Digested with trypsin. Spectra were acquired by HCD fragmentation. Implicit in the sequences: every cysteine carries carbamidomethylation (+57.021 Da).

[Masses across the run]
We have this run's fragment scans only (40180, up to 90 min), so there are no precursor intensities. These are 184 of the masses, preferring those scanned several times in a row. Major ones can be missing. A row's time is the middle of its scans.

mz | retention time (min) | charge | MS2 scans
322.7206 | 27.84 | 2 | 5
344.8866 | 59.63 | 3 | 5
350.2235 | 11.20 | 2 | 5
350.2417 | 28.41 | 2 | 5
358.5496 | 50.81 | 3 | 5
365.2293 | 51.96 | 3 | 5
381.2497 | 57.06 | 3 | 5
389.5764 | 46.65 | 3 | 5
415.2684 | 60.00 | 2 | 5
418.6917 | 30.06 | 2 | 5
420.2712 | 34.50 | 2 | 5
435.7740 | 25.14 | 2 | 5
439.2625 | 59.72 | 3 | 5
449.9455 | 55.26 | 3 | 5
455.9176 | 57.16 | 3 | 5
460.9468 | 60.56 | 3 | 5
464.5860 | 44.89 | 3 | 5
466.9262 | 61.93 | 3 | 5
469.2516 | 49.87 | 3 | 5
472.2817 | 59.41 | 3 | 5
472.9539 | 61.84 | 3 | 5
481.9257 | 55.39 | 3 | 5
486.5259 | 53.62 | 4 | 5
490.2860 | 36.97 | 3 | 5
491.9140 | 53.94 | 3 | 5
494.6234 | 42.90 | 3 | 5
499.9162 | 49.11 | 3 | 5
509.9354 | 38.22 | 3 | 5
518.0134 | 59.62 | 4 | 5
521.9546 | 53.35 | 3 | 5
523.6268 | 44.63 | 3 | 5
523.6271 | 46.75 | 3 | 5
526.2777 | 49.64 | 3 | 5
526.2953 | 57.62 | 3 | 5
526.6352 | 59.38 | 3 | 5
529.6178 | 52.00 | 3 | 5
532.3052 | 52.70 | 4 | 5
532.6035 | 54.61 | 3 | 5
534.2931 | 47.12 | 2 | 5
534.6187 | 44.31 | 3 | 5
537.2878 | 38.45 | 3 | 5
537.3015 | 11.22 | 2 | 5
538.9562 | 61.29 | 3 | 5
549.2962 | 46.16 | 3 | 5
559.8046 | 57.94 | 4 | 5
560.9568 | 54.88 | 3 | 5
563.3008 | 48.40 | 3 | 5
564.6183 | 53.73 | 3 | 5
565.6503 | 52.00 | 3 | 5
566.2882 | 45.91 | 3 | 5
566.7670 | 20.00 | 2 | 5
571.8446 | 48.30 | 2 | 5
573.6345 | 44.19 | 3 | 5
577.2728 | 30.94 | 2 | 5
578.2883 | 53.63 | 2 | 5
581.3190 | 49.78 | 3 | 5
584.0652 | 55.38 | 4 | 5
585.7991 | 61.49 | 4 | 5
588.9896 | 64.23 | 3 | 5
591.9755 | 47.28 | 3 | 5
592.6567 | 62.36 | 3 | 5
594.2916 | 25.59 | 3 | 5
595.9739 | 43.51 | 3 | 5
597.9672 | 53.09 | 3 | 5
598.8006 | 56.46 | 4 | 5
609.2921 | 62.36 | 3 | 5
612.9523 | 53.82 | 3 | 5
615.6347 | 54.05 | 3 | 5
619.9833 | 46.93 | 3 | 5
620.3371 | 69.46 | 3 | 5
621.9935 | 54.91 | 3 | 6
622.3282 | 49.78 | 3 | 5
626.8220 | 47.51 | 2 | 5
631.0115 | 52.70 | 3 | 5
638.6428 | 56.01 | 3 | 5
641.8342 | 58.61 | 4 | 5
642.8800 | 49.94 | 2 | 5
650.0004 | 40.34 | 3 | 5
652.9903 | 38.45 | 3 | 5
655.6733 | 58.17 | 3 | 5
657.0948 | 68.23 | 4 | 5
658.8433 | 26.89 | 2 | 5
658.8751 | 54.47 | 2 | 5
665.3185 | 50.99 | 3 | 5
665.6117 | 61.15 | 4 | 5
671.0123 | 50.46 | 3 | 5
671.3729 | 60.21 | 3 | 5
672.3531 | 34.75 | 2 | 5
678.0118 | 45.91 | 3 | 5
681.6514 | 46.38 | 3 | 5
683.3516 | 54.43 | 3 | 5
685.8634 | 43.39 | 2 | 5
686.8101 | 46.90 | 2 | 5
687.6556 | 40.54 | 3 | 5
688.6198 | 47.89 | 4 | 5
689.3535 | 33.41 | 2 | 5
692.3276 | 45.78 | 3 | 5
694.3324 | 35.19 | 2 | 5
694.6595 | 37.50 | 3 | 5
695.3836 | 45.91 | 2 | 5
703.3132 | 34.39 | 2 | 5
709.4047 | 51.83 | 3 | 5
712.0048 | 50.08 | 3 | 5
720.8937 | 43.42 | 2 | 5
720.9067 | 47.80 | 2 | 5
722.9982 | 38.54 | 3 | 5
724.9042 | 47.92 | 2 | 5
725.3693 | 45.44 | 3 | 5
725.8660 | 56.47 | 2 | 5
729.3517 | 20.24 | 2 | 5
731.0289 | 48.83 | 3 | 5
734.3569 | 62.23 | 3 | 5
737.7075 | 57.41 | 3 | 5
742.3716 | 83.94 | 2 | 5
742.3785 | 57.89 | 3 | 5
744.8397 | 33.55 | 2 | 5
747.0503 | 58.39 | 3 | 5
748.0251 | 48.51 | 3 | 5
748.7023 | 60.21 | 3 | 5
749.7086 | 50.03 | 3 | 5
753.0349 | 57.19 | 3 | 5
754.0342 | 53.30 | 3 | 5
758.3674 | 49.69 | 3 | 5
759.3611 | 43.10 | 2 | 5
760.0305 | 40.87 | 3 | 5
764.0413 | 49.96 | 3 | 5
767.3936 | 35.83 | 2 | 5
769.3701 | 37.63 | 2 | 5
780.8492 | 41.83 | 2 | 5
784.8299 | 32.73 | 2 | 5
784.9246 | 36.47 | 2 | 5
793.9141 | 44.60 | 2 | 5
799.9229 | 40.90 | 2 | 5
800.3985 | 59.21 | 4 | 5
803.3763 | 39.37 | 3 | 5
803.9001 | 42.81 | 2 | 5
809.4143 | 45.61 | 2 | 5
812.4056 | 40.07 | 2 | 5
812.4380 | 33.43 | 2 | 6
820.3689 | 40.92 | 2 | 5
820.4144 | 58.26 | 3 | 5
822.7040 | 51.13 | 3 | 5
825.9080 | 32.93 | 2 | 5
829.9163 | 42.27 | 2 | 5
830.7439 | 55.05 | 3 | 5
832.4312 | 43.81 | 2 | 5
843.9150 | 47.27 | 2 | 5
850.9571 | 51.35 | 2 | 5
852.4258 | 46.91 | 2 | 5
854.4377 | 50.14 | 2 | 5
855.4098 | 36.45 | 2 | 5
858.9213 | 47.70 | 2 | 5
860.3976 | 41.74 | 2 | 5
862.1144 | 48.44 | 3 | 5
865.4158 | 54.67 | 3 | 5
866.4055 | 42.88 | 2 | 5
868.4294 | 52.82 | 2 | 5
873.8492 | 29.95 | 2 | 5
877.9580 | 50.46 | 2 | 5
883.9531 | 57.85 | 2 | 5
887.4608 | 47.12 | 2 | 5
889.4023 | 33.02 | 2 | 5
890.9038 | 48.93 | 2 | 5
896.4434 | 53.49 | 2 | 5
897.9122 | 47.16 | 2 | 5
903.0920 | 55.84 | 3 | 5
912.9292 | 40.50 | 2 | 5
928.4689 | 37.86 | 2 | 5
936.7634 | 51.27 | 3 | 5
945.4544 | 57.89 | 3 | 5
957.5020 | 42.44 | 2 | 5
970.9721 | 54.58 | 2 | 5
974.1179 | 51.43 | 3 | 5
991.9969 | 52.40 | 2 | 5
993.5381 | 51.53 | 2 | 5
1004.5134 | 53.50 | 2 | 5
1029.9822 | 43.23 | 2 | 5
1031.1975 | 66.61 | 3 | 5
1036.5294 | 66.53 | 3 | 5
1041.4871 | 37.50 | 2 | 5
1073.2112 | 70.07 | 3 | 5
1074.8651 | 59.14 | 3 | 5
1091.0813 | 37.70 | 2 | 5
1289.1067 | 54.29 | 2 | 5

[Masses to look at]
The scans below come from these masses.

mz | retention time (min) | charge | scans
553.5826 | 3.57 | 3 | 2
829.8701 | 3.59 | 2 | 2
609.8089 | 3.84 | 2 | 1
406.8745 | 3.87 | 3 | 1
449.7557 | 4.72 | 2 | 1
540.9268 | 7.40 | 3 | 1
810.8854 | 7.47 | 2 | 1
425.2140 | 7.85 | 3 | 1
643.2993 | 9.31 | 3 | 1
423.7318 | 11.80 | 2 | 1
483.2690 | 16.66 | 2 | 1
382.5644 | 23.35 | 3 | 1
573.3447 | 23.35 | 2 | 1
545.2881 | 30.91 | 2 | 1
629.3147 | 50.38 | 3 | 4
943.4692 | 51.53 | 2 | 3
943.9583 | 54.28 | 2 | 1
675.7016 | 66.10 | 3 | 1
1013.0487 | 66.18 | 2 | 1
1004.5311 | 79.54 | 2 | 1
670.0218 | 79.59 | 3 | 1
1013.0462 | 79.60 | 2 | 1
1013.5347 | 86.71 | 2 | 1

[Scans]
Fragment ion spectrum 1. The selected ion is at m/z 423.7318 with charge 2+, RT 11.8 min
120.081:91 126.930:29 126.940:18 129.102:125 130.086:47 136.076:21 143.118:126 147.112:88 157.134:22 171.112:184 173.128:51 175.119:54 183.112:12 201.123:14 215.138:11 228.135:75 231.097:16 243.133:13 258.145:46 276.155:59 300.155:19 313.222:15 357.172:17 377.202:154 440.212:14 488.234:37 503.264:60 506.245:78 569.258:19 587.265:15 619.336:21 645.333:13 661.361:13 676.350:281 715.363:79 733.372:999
Peptide candidates:
1. LGGLETEK - 0.99
Peak annotations: 129.102: y1-H2O, 130.086: y1-NH3, 143.118: a2, 147.112: y1, 171.112: b2, 215.138: internal LE-CO, 228.135: b3, 231.097: internal ET, 243.133: internal LE, 258.145: y2-H2O, 276.155: y2, 300.155: internal GLE, 377.202: y3, 488.234: y4-H2O, 506.245: y4, 676.350: y6, 715.363: y7-H2O, 733.372: y7

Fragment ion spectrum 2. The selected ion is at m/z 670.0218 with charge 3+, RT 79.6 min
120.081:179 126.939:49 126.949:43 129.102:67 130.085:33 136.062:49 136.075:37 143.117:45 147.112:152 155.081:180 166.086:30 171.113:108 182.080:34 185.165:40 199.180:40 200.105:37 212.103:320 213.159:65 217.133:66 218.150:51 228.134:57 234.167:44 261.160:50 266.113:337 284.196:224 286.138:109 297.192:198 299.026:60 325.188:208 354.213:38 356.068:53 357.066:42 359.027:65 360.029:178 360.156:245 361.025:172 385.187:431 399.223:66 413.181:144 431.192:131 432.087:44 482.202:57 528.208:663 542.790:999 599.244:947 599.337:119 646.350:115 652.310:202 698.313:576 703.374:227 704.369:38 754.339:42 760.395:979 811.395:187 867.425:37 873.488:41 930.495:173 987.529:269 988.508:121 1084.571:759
Peptide candidates:
1. (pyro)-QGPFDAVILPGGLGGSNNLAK - 0.99
Peak annotations: 120.081: immonium F, 129.102: y1-H2O, 130.085: y1-NH3, 143.117: internal AV-CO, 147.112: y1, 155.081: internal GP, 171.113: internal AV, 185.165: internal VI-CO, 212.103: internal PGG, 213.159: internal VI, 218.150: y2, 228.134: internal NL, 266.113: b3, 284.196: internal AVI, 286.138: internal DAV, 325.188: internal LPGG, 360.156: internal PFD, 385.187: a4, 399.223: internal DAVI, 413.181: b4, 431.192: internal PFDA, 528.208: b5, 542.790: y12++, 599.244: b6, 599.337: y13++, 646.350: y6, 698.313: b7, 703.374: y7, 760.395: y8, 811.395: b8, 873.488: y9, 930.495: y10, 987.529: y11, 1084.571: y12

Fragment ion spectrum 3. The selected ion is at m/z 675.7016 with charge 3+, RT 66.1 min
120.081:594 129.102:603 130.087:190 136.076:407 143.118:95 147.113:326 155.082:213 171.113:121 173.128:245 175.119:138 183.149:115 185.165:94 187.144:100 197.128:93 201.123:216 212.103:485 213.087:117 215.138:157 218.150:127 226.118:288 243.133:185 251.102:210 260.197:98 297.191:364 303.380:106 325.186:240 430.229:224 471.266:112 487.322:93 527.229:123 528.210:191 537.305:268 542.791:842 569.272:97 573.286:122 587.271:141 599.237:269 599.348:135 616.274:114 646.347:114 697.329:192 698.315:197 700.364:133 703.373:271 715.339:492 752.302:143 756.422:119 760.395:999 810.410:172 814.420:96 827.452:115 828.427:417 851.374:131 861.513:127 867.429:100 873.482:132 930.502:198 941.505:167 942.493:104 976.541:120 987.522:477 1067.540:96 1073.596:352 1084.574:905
Against scan 2, the neutral mass is about 17.04 Da heavier. Shared peaks include scan 2's y6, y7, y8, y9, y10, y11, y12 and y12++. Shifted by that mass: that scan's b6 to 616.274, b7 to 715.339, b8 to 828.427.
Peptide candidates:
1. QGPFDAVILPGGLGGSNNLAK - 0.90
Peak annotations: 120.081: immonium F, 129.102: y1-H2O, 130.087: y1-NH3, 143.118: internal AV-CO, 147.113: y1, 155.082: internal GP, 171.113: internal AV, 201.123: y2-NH3, 212.103: internal PGG, 218.150: y2, 325.186: internal LPGG, 527.229: b5-H2O, 528.210: b5-NH3, 542.791: y12++, 616.274: b6, 646.347: y6, 697.329: b7-H2O, 698.315: b7-NH3, 703.373: y7, 715.339: b7, 760.395: y8, 810.410: b8-H2O, 828.427: b8, 873.482: y9, 930.502: y10, 941.505: b9, 987.522: y11, 1067.540: y12-NH3, 1084.574: y12

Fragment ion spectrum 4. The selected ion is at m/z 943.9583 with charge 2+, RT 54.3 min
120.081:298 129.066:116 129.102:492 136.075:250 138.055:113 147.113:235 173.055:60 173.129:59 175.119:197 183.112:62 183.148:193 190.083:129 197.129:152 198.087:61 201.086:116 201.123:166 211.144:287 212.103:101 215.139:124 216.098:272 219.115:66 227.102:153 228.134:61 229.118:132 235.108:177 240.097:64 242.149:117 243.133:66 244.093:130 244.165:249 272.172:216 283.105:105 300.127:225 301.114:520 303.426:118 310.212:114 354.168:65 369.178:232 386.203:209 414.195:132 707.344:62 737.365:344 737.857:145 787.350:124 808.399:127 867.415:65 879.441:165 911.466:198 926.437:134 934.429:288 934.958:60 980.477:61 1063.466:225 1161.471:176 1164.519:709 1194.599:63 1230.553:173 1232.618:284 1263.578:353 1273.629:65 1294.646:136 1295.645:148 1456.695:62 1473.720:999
Peptide candidates:
1. GN(deam)QLPLVTEFNDENAPK - 0.98
Peak annotations: 120.081: immonium F, 129.102: y1-H2O, 147.113: y1, 173.055: b2, 173.129: internal VT-CO, 183.112: internal VT-H2O, 183.148: internal LP-CO, 201.123: internal VT, 211.144: internal LP, 216.098: internal N(deam)Q-CO, 242.149: internal QL, 244.093: internal N(deam)Q, 244.165: y2, 283.105: b3-H2O, 301.114: b3, 310.212: internal PLV, 386.203: a4, 414.195: b4, 737.365: y13++, 787.350: y7, 934.429: y8, 934.958: precursor-H2O++, 1063.466: y9, 1164.519: y10, 1263.578: y11, 1456.695: y13-NH3, 1473.720: y13

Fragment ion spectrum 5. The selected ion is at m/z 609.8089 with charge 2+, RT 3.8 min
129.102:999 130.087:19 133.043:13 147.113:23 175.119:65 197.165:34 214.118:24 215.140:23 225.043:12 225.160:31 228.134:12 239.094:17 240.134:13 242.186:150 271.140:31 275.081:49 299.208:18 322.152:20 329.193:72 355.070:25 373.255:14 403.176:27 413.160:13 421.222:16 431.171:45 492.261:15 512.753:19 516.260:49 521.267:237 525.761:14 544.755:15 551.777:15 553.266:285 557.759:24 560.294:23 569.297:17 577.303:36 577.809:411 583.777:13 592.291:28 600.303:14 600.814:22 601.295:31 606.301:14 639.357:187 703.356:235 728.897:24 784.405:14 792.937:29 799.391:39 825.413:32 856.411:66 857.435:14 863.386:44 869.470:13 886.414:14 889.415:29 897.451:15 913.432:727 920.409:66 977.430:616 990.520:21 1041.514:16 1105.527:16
Peptide candidates:
1. LKGGCPNAVM(ox)R - 0.99
Peak annotations: 133.043: immonium C(cam), 175.119: y1, 225.160: b2-NH3, 242.186: b2, 275.081: internal GGC, 299.208: b3, 322.152: y2, 403.176: internal KGGC, 421.222: y3, 492.261: y4, 516.260: b5, 521.267: y10-CH4SO++, 544.755: y10-NH3++, 553.266: y10++, 577.809: precursor-CH4SO++, 601.295: precursor-NH3++, 606.301: y5, 639.357: y6-CH4SO, 703.356: y6, 799.391: y7-CH4SO, 856.411: y8-CH4SO, 863.386: y7, 913.432: y9-CH4SO, 920.409: y8, 977.430: y9, 1105.527: y10

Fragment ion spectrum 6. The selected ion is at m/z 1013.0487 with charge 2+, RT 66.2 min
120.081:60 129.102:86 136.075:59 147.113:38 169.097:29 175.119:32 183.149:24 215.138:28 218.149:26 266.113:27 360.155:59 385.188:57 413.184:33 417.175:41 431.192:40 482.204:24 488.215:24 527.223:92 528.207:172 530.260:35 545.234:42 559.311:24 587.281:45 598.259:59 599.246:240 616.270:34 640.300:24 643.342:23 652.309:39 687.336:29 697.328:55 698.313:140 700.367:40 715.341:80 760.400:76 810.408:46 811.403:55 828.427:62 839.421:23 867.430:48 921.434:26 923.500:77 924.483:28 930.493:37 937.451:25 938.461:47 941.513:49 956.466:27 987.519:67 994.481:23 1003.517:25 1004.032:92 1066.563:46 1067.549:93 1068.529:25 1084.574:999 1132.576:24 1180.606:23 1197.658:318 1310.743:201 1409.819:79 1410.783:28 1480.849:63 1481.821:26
The same neutral mass as scan 3, in a different charge state and at about the same time. The peaks in common include scan 3's b8, b9, y1, y2, y8, y10, y11 and y12.
Peptide candidates:
1. QGPFDAVILPGGLGGSNNLAK - 0.90
Peak annotations: 120.081: immonium F, 129.102: y1-H2O, 147.113: y1, 218.149: y2, 266.113: b3-NH3, 360.155: internal PFD, 413.184: b4-NH3, 417.175: internal GPFD, 431.192: internal PFDA, 527.223: b5-H2O, 528.207: b5-NH3, 530.260: internal PFDAV, 545.234: b5, 559.311: y5, 598.259: b6-H2O, 599.246: b6-NH3, 616.270: b6, 643.342: internal PFDAVI, 697.328: b7-H2O, 698.313: b7-NH3, 715.341: b7, 760.400: y8, 810.408: b8-H2O, 811.403: b8-NH3, 828.427: b8, 923.500: b9-H2O, 924.483: b9-NH3, 930.493: y10, 941.513: b9, 987.519: y11, 1004.032: precursor-H2O++, 1066.563: y12-H2O, 1067.549: y12-NH3, 1084.574: y12, 1197.658: y13, 1310.743: y14, 1409.819: y15, 1480.849: y16

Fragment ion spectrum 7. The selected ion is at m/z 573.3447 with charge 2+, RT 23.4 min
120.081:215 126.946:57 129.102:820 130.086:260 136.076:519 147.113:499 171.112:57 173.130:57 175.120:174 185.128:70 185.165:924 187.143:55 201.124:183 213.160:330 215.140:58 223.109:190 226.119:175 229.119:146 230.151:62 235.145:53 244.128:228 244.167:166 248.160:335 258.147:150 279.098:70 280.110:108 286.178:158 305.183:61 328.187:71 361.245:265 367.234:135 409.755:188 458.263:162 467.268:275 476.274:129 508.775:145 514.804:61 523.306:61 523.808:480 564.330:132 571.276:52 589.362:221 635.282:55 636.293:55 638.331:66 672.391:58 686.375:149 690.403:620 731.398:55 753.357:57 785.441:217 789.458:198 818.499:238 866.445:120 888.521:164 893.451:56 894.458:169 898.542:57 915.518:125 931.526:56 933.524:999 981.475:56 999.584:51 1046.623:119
Peptide candidates:
1. VLDKTLDITK - 0.99
Peak annotations: 129.102: y1-H2O, 130.086: y1-NH3, 147.113: y1, 185.165: a2, 187.143: internal TL-CO, 201.124: internal LD-CO, 213.160: b2, 215.140: internal TL, 229.119: internal LD, 230.151: y2-H2O, 244.128: internal DK, 248.160: y2, 286.178: y5-H2O++, 328.187: b3, 361.245: y3, 409.755: y7++, 458.263: y4-H2O, 467.268: y8++, 476.274: y4, 514.804: y9-H2O++, 523.808: y9++, 564.330: precursor-H2O++, 589.362: y5, 672.391: y6-H2O, 690.403: y6, 785.441: b7, 818.499: y7, 915.518: y8-H2O, 933.524: y8, 999.584: b9, 1046.623: y9

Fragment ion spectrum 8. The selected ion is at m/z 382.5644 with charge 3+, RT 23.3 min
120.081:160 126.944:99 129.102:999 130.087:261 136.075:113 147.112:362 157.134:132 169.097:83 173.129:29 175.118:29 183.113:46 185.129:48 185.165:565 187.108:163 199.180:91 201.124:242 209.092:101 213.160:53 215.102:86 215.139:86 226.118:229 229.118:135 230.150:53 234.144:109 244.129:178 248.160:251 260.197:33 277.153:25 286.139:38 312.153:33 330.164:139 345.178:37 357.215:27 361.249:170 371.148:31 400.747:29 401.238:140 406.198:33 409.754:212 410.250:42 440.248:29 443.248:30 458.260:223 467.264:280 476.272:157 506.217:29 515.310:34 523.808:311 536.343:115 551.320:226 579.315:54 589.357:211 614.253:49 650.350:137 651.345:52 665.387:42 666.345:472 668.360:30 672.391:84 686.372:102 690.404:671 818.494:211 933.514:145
Same neutral mass as scan 7, in a different charge state and at about the same time. Recurring here: that scan's y4, y5, y6, y7, y7++, y8, y8++ and y9++.
Peptide candidates:
1. VLDKTLDITK - 0.99
Peak annotations: 129.102: y1-H2O, 130.087: y1-NH3, 147.112: y1, 185.165: a2, 201.124: internal LD-CO, 213.160: b2, 215.139: internal TL, 229.118: internal LD, 230.150: y2-H2O, 244.129: internal DK, 248.160: y2, 312.153: internal TLD-H2O, 330.164: internal TLD, 345.178: internal DKT, 357.215: internal LDK, 361.249: y3, 400.747: y7-H2O++, 401.238: y7-NH3++, 409.754: y7++, 443.248: internal TLDI, 458.260: y4-H2O, 467.264: y8++, 476.272: y4, 523.808: y9++, 589.357: y5, 672.391: y6-H2O, 690.404: y6, 818.494: y7, 933.514: y8

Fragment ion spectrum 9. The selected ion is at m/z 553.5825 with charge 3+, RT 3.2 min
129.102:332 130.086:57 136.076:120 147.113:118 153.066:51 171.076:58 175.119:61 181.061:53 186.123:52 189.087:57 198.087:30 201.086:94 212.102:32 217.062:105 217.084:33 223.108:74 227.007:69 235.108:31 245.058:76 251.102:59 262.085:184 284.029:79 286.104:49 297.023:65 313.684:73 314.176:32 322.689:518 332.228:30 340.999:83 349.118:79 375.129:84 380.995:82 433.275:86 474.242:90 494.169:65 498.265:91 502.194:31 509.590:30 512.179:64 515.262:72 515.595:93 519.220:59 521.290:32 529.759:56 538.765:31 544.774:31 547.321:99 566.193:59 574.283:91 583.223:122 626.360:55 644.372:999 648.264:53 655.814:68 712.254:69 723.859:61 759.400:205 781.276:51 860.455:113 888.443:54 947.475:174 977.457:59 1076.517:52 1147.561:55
Peptide candidates:
1. M(ox)NSYAESTDPNTGKK - 0.99
Peak annotations: 129.102: y1-H2O, 130.086: y1-NH3, 136.076: immonium Y, 147.113: y1, 171.076: internal ST-H2O, 186.123: internal GK, 189.087: internal ST, 198.087: b2-CH4SO, 201.086: internal AE, 212.102: internal PN, 217.084: internal ES, 223.108: internal SY-CO, 235.108: internal YA, 245.058: b2-NH3, 251.102: internal SY, 262.085: b2, 313.684: y6-H2O++, 314.176: y6-NH3++, 322.689: y6++, 332.228: y3, 349.118: b3, 433.275: y4, 474.242: y9++, 494.169: b4-H2O, 498.265: internal PNTGK, 512.179: b4, 519.220: b5-CH4SO, 529.759: y10-H2O++, 538.765: y10++, 547.321: y5, 566.193: b5-NH3, 574.283: y11++, 583.223: b5, 626.360: y6-H2O, 644.372: y6, 648.264: b6-CH4SO, 655.814: y12++, 712.254: b6, 759.400: y7, 781.276: b7-H2O, 860.455: y8, 947.475: y9, 1076.517: y10, 1147.561: y11

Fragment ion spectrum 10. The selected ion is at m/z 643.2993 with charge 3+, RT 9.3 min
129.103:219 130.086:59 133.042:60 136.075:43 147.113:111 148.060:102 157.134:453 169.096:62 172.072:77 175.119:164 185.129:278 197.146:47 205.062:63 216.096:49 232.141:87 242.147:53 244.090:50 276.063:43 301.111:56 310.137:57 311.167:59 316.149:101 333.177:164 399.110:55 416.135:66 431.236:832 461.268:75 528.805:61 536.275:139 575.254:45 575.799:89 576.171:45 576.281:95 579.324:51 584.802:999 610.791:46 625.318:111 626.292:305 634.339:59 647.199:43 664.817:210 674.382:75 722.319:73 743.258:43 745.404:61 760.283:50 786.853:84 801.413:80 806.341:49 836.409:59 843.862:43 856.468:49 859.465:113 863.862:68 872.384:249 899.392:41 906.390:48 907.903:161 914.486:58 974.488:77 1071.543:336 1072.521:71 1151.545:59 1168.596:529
Peptide candidates:
1. LAGNEDCPPDNANVKGEK - 0.99
Peak annotations: 129.103: y1-H2O, 130.086: y1-NH3, 133.042: immonium C(cam), 147.113: y1, 157.134: a2, 172.072: internal GN, 185.129: b2, 242.147: b3, 276.063: internal DC, 310.137: internal PPD, 316.149: y3-NH3, 333.177: y3, 461.268: y4, 536.275: y10++, 575.799: y11-H2O++, 584.802: y11++, 664.817: y12++, 674.382: y6, 786.853: y14++, 859.465: y8, 872.384: y16++, 899.392: y17-NH3++, 907.903: y17++, 974.488: y9, 1071.543: y10, 1168.596: y11

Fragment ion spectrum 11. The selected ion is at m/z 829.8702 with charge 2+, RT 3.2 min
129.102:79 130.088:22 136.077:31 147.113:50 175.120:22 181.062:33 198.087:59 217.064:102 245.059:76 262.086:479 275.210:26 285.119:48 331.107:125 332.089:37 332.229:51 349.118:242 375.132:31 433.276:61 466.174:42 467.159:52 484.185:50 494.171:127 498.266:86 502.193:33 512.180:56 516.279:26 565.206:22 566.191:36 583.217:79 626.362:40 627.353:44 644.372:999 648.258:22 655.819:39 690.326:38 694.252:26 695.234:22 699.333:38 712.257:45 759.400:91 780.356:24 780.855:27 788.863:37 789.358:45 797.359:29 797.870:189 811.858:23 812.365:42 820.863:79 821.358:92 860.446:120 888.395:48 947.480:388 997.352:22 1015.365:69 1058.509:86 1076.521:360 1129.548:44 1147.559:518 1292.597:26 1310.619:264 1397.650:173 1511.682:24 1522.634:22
The same neutral mass as scan 9, at another charge and at about the same time. Shared peaks include that scan's y4, y6, y7, y8, y9, y10, y11 and y12++.
Peptide candidates:
1. M(ox)NSYAESTDPNTGKK - 0.99
Peak annotations: 129.102: y1-H2O, 130.088: y1-NH3, 136.077: immonium Y, 147.113: y1, 198.087: b2-CH4SO, 245.059: b2-NH3, 262.086: b2, 275.210: y2, 285.119: b3-CH4SO, 331.107: b3-H2O, 332.089: b3-NH3, 332.229: y3, 349.118: b3, 433.276: y4, 484.185: a4, 494.171: b4-H2O, 498.266: internal PNTGK, 512.180: b4, 565.206: b5-H2O, 566.191: b5-NH3, 583.217: b5, 626.362: y6-H2O, 644.372: y6, 648.258: b6-CH4SO, 655.819: y12++, 690.326: y13-H2O++, 694.252: b6-H2O, 695.234: b6-NH3, 699.333: y13++, 712.257: b6, 759.400: y7, 797.870: precursor-CH4SO++, 820.863: precursor-H2O++, 821.358: precursor-NH3++, 860.446: y8, 947.480: y9, 997.352: b9-H2O, 1015.365: b9, 1058.509: y10-H2O, 1076.521: y10, 1129.548: y11-H2O, 1147.559: y11, 1310.619: y12, 1397.650: y13

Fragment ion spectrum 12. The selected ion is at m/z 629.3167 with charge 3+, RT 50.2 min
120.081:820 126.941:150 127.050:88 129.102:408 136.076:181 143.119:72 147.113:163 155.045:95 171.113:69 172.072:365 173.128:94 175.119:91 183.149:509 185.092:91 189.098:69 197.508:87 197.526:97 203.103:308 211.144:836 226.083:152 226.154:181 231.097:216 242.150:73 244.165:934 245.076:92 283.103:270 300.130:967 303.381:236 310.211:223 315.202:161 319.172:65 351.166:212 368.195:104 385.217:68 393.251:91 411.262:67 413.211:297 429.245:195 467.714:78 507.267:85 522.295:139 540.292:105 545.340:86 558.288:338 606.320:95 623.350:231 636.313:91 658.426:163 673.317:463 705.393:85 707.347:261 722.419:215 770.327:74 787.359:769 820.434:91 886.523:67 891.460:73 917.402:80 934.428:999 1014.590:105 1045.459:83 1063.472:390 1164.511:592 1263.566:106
Against scan 4, the neutral mass is about 0.97 Da lighter. The peaks in common include that scan's y1, y2, y7, y8, y9, y10 and y11. Shifted by that mass: that scan's b4 to 413.211.
Peptide candidates:
1. GNQLPLVTEFNDENAPK - 0.99
Peak annotations: 120.081: immonium F, 129.102: y1-H2O, 147.113: y1, 155.045: b2-NH3, 172.072: b2, 183.149: internal LP-CO, 203.103: internal TE-CO, 211.144: internal LP, 226.154: y2-H2O, 231.097: internal TE, 242.150: internal QL, 244.165: y2, 245.076: internal DE, 283.103: b3-NH3, 300.130: b3, 310.211: internal PLV, 315.202: y3, 385.217: a4, 411.262: internal PLVT, 413.211: b4, 429.245: y4, 467.714: y8++, 558.288: y5, 606.320: b6-NH3, 623.350: b6, 673.317: y6, 705.393: b7-NH3, 722.419: b7, 770.327: y7-NH3, 787.359: y7, 917.402: y8-NH3, 934.428: y8, 1045.459: y9-H2O, 1063.472: y9, 1164.511: y10, 1263.566: y11

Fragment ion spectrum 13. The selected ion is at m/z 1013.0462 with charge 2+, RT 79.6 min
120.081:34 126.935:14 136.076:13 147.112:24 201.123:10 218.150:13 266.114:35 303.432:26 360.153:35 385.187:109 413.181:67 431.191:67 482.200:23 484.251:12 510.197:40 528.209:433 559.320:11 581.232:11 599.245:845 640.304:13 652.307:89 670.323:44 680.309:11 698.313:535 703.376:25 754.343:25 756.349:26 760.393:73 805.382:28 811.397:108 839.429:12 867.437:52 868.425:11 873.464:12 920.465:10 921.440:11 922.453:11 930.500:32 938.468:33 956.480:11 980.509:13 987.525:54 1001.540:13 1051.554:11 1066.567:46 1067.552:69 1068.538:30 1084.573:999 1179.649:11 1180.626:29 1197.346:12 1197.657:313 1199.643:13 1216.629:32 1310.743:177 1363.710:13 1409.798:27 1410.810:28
The same precursor as scan 6, but 13 min later. Shared peaks include that scan's y5, y8, y10, y11, y12, y13, y14 and y15.
Peptide candidates:
1. QGPFDAVILPGGLGGSNNLAK - 0.99
Peak annotations: 120.081: immonium F, 147.112: y1, 201.123: y2-NH3, 218.150: y2, 266.114: b3-NH3, 360.153: internal PFD, 413.181: b4-NH3, 431.191: internal PFDA, 528.209: b5-NH3, 559.320: y5, 599.245: b6-NH3, 698.313: b7-NH3, 703.376: y7, 760.393: y8, 811.397: b8-NH3, 930.500: y10, 987.525: y11, 1066.567: y12-H2O, 1067.552: y12-NH3, 1084.573: y12, 1179.649: y13-H2O, 1180.626: y13-NH3, 1197.657: y13, 1310.743: y14, 1409.798: y15, 1410.810: y15 iso1

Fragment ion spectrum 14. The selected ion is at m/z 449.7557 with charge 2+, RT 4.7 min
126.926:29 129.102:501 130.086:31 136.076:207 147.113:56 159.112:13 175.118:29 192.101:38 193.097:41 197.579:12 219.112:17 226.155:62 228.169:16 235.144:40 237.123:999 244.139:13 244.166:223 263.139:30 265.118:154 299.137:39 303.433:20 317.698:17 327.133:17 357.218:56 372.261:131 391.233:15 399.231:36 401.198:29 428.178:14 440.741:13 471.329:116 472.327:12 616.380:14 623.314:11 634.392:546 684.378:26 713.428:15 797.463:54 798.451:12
Peptide candidates:
1. TYYVKPK - 0.99
Peak annotations: 129.102: y1-H2O, 130.086: y1-NH3, 136.076: immonium Y, 147.113: y1, 226.155: y2-H2O, 228.169: internal VK, 235.144: internal YV-CO, 237.123: a2, 244.166: y2, 263.139: internal YV, 265.118: b2, 299.137: internal YY-CO, 317.698: y5++, 327.133: internal YY, 372.261: y3, 391.233: internal YVK, 399.231: y6++, 428.178: b3, 471.329: y4, 634.392: y5, 797.463: y6

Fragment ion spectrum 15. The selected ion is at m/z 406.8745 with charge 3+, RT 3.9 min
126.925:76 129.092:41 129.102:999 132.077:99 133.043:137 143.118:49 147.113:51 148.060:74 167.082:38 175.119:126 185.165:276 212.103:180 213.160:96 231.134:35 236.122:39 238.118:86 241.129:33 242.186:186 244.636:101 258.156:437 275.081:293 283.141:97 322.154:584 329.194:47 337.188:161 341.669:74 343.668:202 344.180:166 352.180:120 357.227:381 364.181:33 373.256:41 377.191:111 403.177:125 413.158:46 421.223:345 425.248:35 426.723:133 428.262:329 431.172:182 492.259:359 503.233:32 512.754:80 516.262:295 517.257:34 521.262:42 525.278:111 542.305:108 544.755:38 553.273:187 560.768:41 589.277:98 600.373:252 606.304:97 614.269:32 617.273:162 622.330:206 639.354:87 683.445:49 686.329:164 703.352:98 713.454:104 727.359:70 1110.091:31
The same neutral mass as scan 5, at another charge and at about the same time. Recurring here: that scan's b5, y1, y2, y3, y4, y5, y6 and y10++.
Peptide candidates:
1. LKGGCPNAVM(ox)R - 0.99
Peak annotations: 133.043: immonium C(cam), 175.119: y1, 238.118: y4-NH3++, 242.186: b2, 258.156: y2-CH4SO, 275.081: internal GGC, 283.141: internal PNA, 322.154: y2, 343.668: y6-NH3++, 352.180: y6++, 357.227: y3-CH4SO, 364.181: b7++, 403.177: internal KGGC, 421.223: y3, 428.262: y4-CH4SO, 492.259: y4, 516.262: b5, 542.305: y5-CH4SO, 544.755: y10-NH3++, 553.273: y10++, 589.277: y5-NH3, 606.304: y5, 639.354: y6-CH4SO, 686.329: y6-NH3, 703.352: y6, 727.359: b7

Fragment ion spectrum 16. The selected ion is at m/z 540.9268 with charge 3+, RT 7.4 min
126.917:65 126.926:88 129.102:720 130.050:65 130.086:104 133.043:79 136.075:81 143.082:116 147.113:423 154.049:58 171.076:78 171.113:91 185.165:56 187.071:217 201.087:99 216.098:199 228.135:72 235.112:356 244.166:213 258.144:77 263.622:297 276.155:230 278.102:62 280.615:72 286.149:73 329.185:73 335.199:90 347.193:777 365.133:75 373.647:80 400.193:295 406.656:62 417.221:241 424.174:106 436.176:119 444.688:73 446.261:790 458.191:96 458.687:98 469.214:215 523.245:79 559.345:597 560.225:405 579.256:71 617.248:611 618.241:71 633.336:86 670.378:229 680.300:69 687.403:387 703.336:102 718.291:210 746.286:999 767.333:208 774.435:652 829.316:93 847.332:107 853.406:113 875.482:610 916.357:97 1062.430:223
Peptide candidates:
1. RENCGETSQIVAEK - 0.99
Peak annotations: 129.102: y1-H2O, 130.086: y1-NH3, 133.043: immonium C(cam), 147.113: y1, 171.113: internal VA, 187.071: internal GE, 201.087: internal AE, 216.098: internal SQ, 258.144: y2-H2O, 276.155: y2, 280.615: b4++, 286.149: b2, 329.185: y3-H2O, 335.199: y6-H2O++, 347.193: y3, 365.133: b6-NH3++, 373.647: b6++, 400.193: b3, 424.174: b7++, 446.261: y4, 458.687: b8-H2O++, 559.345: y5, 560.225: b4, 579.256: b10-H2O++, 617.248: b5, 670.378: y6-NH3, 687.403: y6, 718.291: a6, 746.286: b6, 774.435: y7, 829.316: b7-H2O, 847.332: b7, 875.482: y8, 916.357: b8-H2O, 1062.430: b9

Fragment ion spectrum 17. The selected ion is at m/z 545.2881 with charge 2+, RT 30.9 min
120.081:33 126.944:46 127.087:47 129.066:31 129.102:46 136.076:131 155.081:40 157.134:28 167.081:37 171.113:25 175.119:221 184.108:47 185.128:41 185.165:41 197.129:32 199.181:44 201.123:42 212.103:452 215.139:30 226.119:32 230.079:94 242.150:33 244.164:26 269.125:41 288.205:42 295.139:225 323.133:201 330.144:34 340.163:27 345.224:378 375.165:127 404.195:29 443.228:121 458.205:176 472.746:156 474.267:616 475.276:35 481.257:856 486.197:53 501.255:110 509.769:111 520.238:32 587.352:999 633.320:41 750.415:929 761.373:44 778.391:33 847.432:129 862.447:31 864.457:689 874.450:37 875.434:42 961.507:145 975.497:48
Peptide candidates:
1. AGPNYLEGLR - 0.99
Peak annotations: 127.087: internal GP-CO, 129.066: b2, 136.076: immonium Y, 155.081: internal GP, 171.113: internal GL, 175.119: y1, 184.108: internal PN-CO, 212.103: internal PN, 226.119: b3, 269.125: internal GPN, 288.205: y2, 323.133: b4-NH3, 340.163: b4, 345.224: y3, 375.165: internal PNY, 472.746: y8-NH3++, 474.267: y4, 481.257: y8++, 486.197: b5-NH3, 501.255: y9-NH3++, 509.769: y9++, 520.238: internal NYLE, 587.352: y5, 750.415: y6, 847.432: y7-NH3, 864.457: y7, 961.507: y8

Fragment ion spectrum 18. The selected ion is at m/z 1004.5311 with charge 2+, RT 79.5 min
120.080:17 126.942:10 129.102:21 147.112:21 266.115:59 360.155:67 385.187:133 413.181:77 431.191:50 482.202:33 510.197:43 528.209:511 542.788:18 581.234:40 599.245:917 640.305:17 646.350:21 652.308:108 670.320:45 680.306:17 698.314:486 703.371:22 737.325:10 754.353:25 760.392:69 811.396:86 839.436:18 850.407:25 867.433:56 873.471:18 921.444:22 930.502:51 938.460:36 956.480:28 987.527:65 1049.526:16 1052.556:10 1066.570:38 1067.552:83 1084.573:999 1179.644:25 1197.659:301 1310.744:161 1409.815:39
The same neutral mass as scan 2, at another charge and at about the same time. Recurring here: that scan's y6, y7, y8, y9, y10, y11, y12 and y12++.
Peptide candidates:
1. (pyro)-QGPFDAVILPGGLGGSNNLAK - 0.99
Peak annotations: 120.080: immonium F, 129.102: y1-H2O, 147.112: y1, 266.115: b3, 360.155: internal PFD, 385.187: a4, 413.181: b4, 431.191: internal PFDA, 510.197: b5-H2O, 528.209: b5, 542.788: y12++, 581.234: b6-H2O, 599.245: b6, 646.350: y6, 670.320: a7, 680.306: b7-H2O, 698.314: b7, 703.371: y7, 760.392: y8, 811.396: b8, 873.471: y9, 930.502: y10, 987.527: y11, 1066.570: y12-H2O, 1067.552: y12-NH3, 1084.573: y12, 1179.644: y13-H2O, 1197.659: y13, 1310.744: y14, 1409.815: y15

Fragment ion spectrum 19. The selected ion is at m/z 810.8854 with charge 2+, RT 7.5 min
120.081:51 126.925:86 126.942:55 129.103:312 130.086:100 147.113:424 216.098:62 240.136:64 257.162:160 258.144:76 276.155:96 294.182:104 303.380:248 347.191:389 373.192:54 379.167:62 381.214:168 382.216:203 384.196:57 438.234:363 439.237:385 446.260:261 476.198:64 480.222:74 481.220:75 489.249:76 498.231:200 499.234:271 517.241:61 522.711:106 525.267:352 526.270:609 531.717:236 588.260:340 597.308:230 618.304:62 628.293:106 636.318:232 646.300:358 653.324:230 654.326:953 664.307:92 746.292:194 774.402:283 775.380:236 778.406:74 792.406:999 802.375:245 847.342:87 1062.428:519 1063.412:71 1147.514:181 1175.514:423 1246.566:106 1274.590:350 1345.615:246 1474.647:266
Same neutral mass as scan 16, at another charge and at about the same time. The peaks in common include that scan's b6, b7, b9, y1, y2, y3 and y4.
Peptide candidates:
1. RENCGETSQIVAEK - 0.99
Peak annotations: 129.103: y1-H2O, 130.086: y1-NH3, 147.113: y1, 258.144: y2-H2O, 276.155: y2, 347.191: y3, 446.260: y4, 522.711: b9-H2O++, 531.717: b9++, 588.260: b10++, 664.307: b12-H2O++, 746.292: b6, 802.375: precursor-NH3++, 847.342: b7, 1062.428: b9, 1147.514: a10, 1175.514: b10, 1274.590: b11, 1345.615: b12, 1474.647: b13

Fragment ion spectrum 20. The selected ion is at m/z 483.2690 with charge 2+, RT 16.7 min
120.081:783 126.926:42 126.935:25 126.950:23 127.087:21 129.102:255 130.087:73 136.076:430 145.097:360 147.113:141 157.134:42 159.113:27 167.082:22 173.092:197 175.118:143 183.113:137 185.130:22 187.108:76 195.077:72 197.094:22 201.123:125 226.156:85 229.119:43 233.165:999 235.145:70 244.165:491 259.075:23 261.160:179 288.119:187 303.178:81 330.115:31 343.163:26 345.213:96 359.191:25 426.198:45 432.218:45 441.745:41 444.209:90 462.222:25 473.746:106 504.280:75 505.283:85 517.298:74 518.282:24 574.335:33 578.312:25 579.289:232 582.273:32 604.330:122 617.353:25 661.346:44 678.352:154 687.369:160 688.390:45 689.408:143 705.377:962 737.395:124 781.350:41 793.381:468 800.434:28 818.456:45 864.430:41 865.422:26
Peptide candidates:
1. FITSTATPK - 0.99
Peak annotations: 120.081: immonium F, 129.102: y1-H2O, 130.087: y1-NH3, 145.097: internal TA-CO, 147.113: y1, 173.092: internal TA, 226.156: y2-H2O, 233.165: a2, 244.165: y2, 261.160: b2, 345.213: y3, 517.298: y5, 604.330: y6, 687.369: y7-H2O, 705.377: y7, 818.456: y8

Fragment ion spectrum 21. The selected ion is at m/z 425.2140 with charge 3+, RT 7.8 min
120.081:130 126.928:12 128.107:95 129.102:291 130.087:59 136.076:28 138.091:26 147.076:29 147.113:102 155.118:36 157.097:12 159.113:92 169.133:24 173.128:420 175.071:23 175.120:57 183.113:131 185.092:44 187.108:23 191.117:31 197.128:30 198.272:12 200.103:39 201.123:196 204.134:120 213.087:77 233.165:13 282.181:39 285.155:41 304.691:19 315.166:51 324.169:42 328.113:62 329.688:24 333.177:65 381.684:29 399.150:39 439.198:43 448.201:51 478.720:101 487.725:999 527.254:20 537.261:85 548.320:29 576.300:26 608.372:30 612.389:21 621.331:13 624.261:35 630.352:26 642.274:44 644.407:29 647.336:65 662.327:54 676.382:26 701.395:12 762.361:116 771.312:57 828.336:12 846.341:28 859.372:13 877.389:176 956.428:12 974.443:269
Peptide candidates:
1. SLVPLESEDER - 0.45
Peak annotations: 169.133: internal VP-CO, 173.128: a2, 175.120: y1, 183.113: b2-H2O, 197.128: internal VP, 201.123: b2, 282.181: b3-H2O, 439.198: y7++, 478.720: y8-H2O++, 487.725: y8++, 537.261: y9++, 859.372: y7-H2O, 877.389: y7, 956.428: y8-H2O, 974.443: y8

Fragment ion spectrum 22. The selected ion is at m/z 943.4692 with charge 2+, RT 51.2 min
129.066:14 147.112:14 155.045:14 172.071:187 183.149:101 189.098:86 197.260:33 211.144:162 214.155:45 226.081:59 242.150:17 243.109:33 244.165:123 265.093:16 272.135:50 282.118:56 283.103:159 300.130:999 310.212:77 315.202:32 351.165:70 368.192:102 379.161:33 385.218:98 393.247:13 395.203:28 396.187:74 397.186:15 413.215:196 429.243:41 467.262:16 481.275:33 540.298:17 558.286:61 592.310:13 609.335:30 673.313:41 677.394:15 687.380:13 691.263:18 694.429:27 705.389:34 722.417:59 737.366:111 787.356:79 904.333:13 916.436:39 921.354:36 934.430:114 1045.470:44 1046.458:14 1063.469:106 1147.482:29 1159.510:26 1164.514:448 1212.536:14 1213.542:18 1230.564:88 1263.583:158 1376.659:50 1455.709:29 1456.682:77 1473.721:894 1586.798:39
The same neutral mass as scan 12, at another charge. Shared peaks include scan 12's y4, y5, y6, y7, y8, y9, y10 and y11.
Peptide candidates:
1. GNQLPLVTEFNDENAPK - 0.99
Peak annotations: 147.112: y1, 155.045: b2-NH3, 172.071: b2, 183.149: internal LP-CO, 211.144: internal LP, 214.155: internal QL-CO, 242.150: internal QL, 243.109: internal NQ, 244.165: y2, 272.135: a3, 282.118: b3-H2O, 283.103: b3-NH3, 300.130: b3, 310.212: internal PLV, 315.202: y3, 385.218: a4, 395.203: b4-H2O, 396.187: b4-NH3, 413.215: b4, 429.243: y4, 540.298: internal PLVTE, 558.286: y5, 673.313: y6, 705.389: b7-NH3, 722.417: b7, 737.366: y13++, 787.356: y7, 934.430: y8, 1063.469: y9, 1147.482: y10-NH3, 1164.514: y10, 1263.583: y11, 1376.659: y12, 1455.709: y13-H2O, 1456.682: y13-NH3, 1473.721: y13, 1586.798: y14

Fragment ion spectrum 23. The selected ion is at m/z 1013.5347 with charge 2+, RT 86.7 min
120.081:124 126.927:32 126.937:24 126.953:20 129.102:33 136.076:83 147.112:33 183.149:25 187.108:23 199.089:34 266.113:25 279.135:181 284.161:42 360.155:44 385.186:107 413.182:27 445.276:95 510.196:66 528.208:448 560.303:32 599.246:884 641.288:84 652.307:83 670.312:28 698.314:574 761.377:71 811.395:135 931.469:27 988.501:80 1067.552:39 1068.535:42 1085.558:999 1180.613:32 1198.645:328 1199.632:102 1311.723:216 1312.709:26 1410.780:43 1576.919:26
Relative to scan 3, the neutral mass is about 0.97 Da heavier. Shared peaks include that scan's y1. Moved by the same mass: that scan's y8 to 761.377, y11 to 988.501, y12 to 1085.558.
Peptide candidates:
1. QGPFDAVILPGGLGGSN(deam)NLAK - 0.95
Peak annotations: 120.081: immonium F, 129.102: y1-H2O, 147.112: y1, 266.113: b3-NH3, 360.155: internal PFD, 413.182: b4-NH3, 445.276: y4, 528.208: b5-NH3, 560.303: y5, 599.246: b6-NH3, 698.314: b7-NH3, 761.377: y8, 811.395: b8-NH3, 988.501: y11, 1067.552: y12-H2O, 1068.535: y12-NH3, 1085.558: y12, 1198.645: y13, 1311.723: y14, 1410.780: y15

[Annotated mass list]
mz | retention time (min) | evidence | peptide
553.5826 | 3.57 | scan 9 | M(ox)NSYAESTDPNTGKK
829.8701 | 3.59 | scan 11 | M(ox)NSYAESTDPNTGKK
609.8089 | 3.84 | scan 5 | LKGGCPNAVM(ox)R
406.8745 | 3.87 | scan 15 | LKGGCPNAVM(ox)R
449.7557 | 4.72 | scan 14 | TYYVKPK
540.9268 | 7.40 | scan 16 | RENCGETSQIVAEK
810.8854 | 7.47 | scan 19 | RENCGETSQIVAEK
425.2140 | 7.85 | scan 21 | SLVPLESEDER (only a guess)
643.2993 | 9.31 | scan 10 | LAGNEDCPPDNANVKGEK
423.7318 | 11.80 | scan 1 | LGGLETEK
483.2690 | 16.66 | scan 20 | FITSTATPK
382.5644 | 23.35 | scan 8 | VLDKTLDITK
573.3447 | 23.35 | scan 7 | VLDKTLDITK
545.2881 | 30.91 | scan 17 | AGPNYLEGLR
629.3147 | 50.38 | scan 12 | GNQLPLVTEFNDENAPK
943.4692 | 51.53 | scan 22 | GNQLPLVTEFNDENAPK
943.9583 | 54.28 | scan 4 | GN(deam)QLPLVTEFNDENAPK
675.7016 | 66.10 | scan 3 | QGPFDAVILPGGLGGSNNLAK
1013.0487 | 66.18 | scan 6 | QGPFDAVILPGGLGGSNNLAK
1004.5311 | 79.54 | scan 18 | (pyro)-QGPFDAVILPGGLGGSNNLAK
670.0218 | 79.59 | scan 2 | (pyro)-QGPFDAVILPGGLGGSNNLAK
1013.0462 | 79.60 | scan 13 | QGPFDAVILPGGLGGSNNLAK
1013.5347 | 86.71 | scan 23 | QGPFDAVILPGGLGGSN(deam)NLAK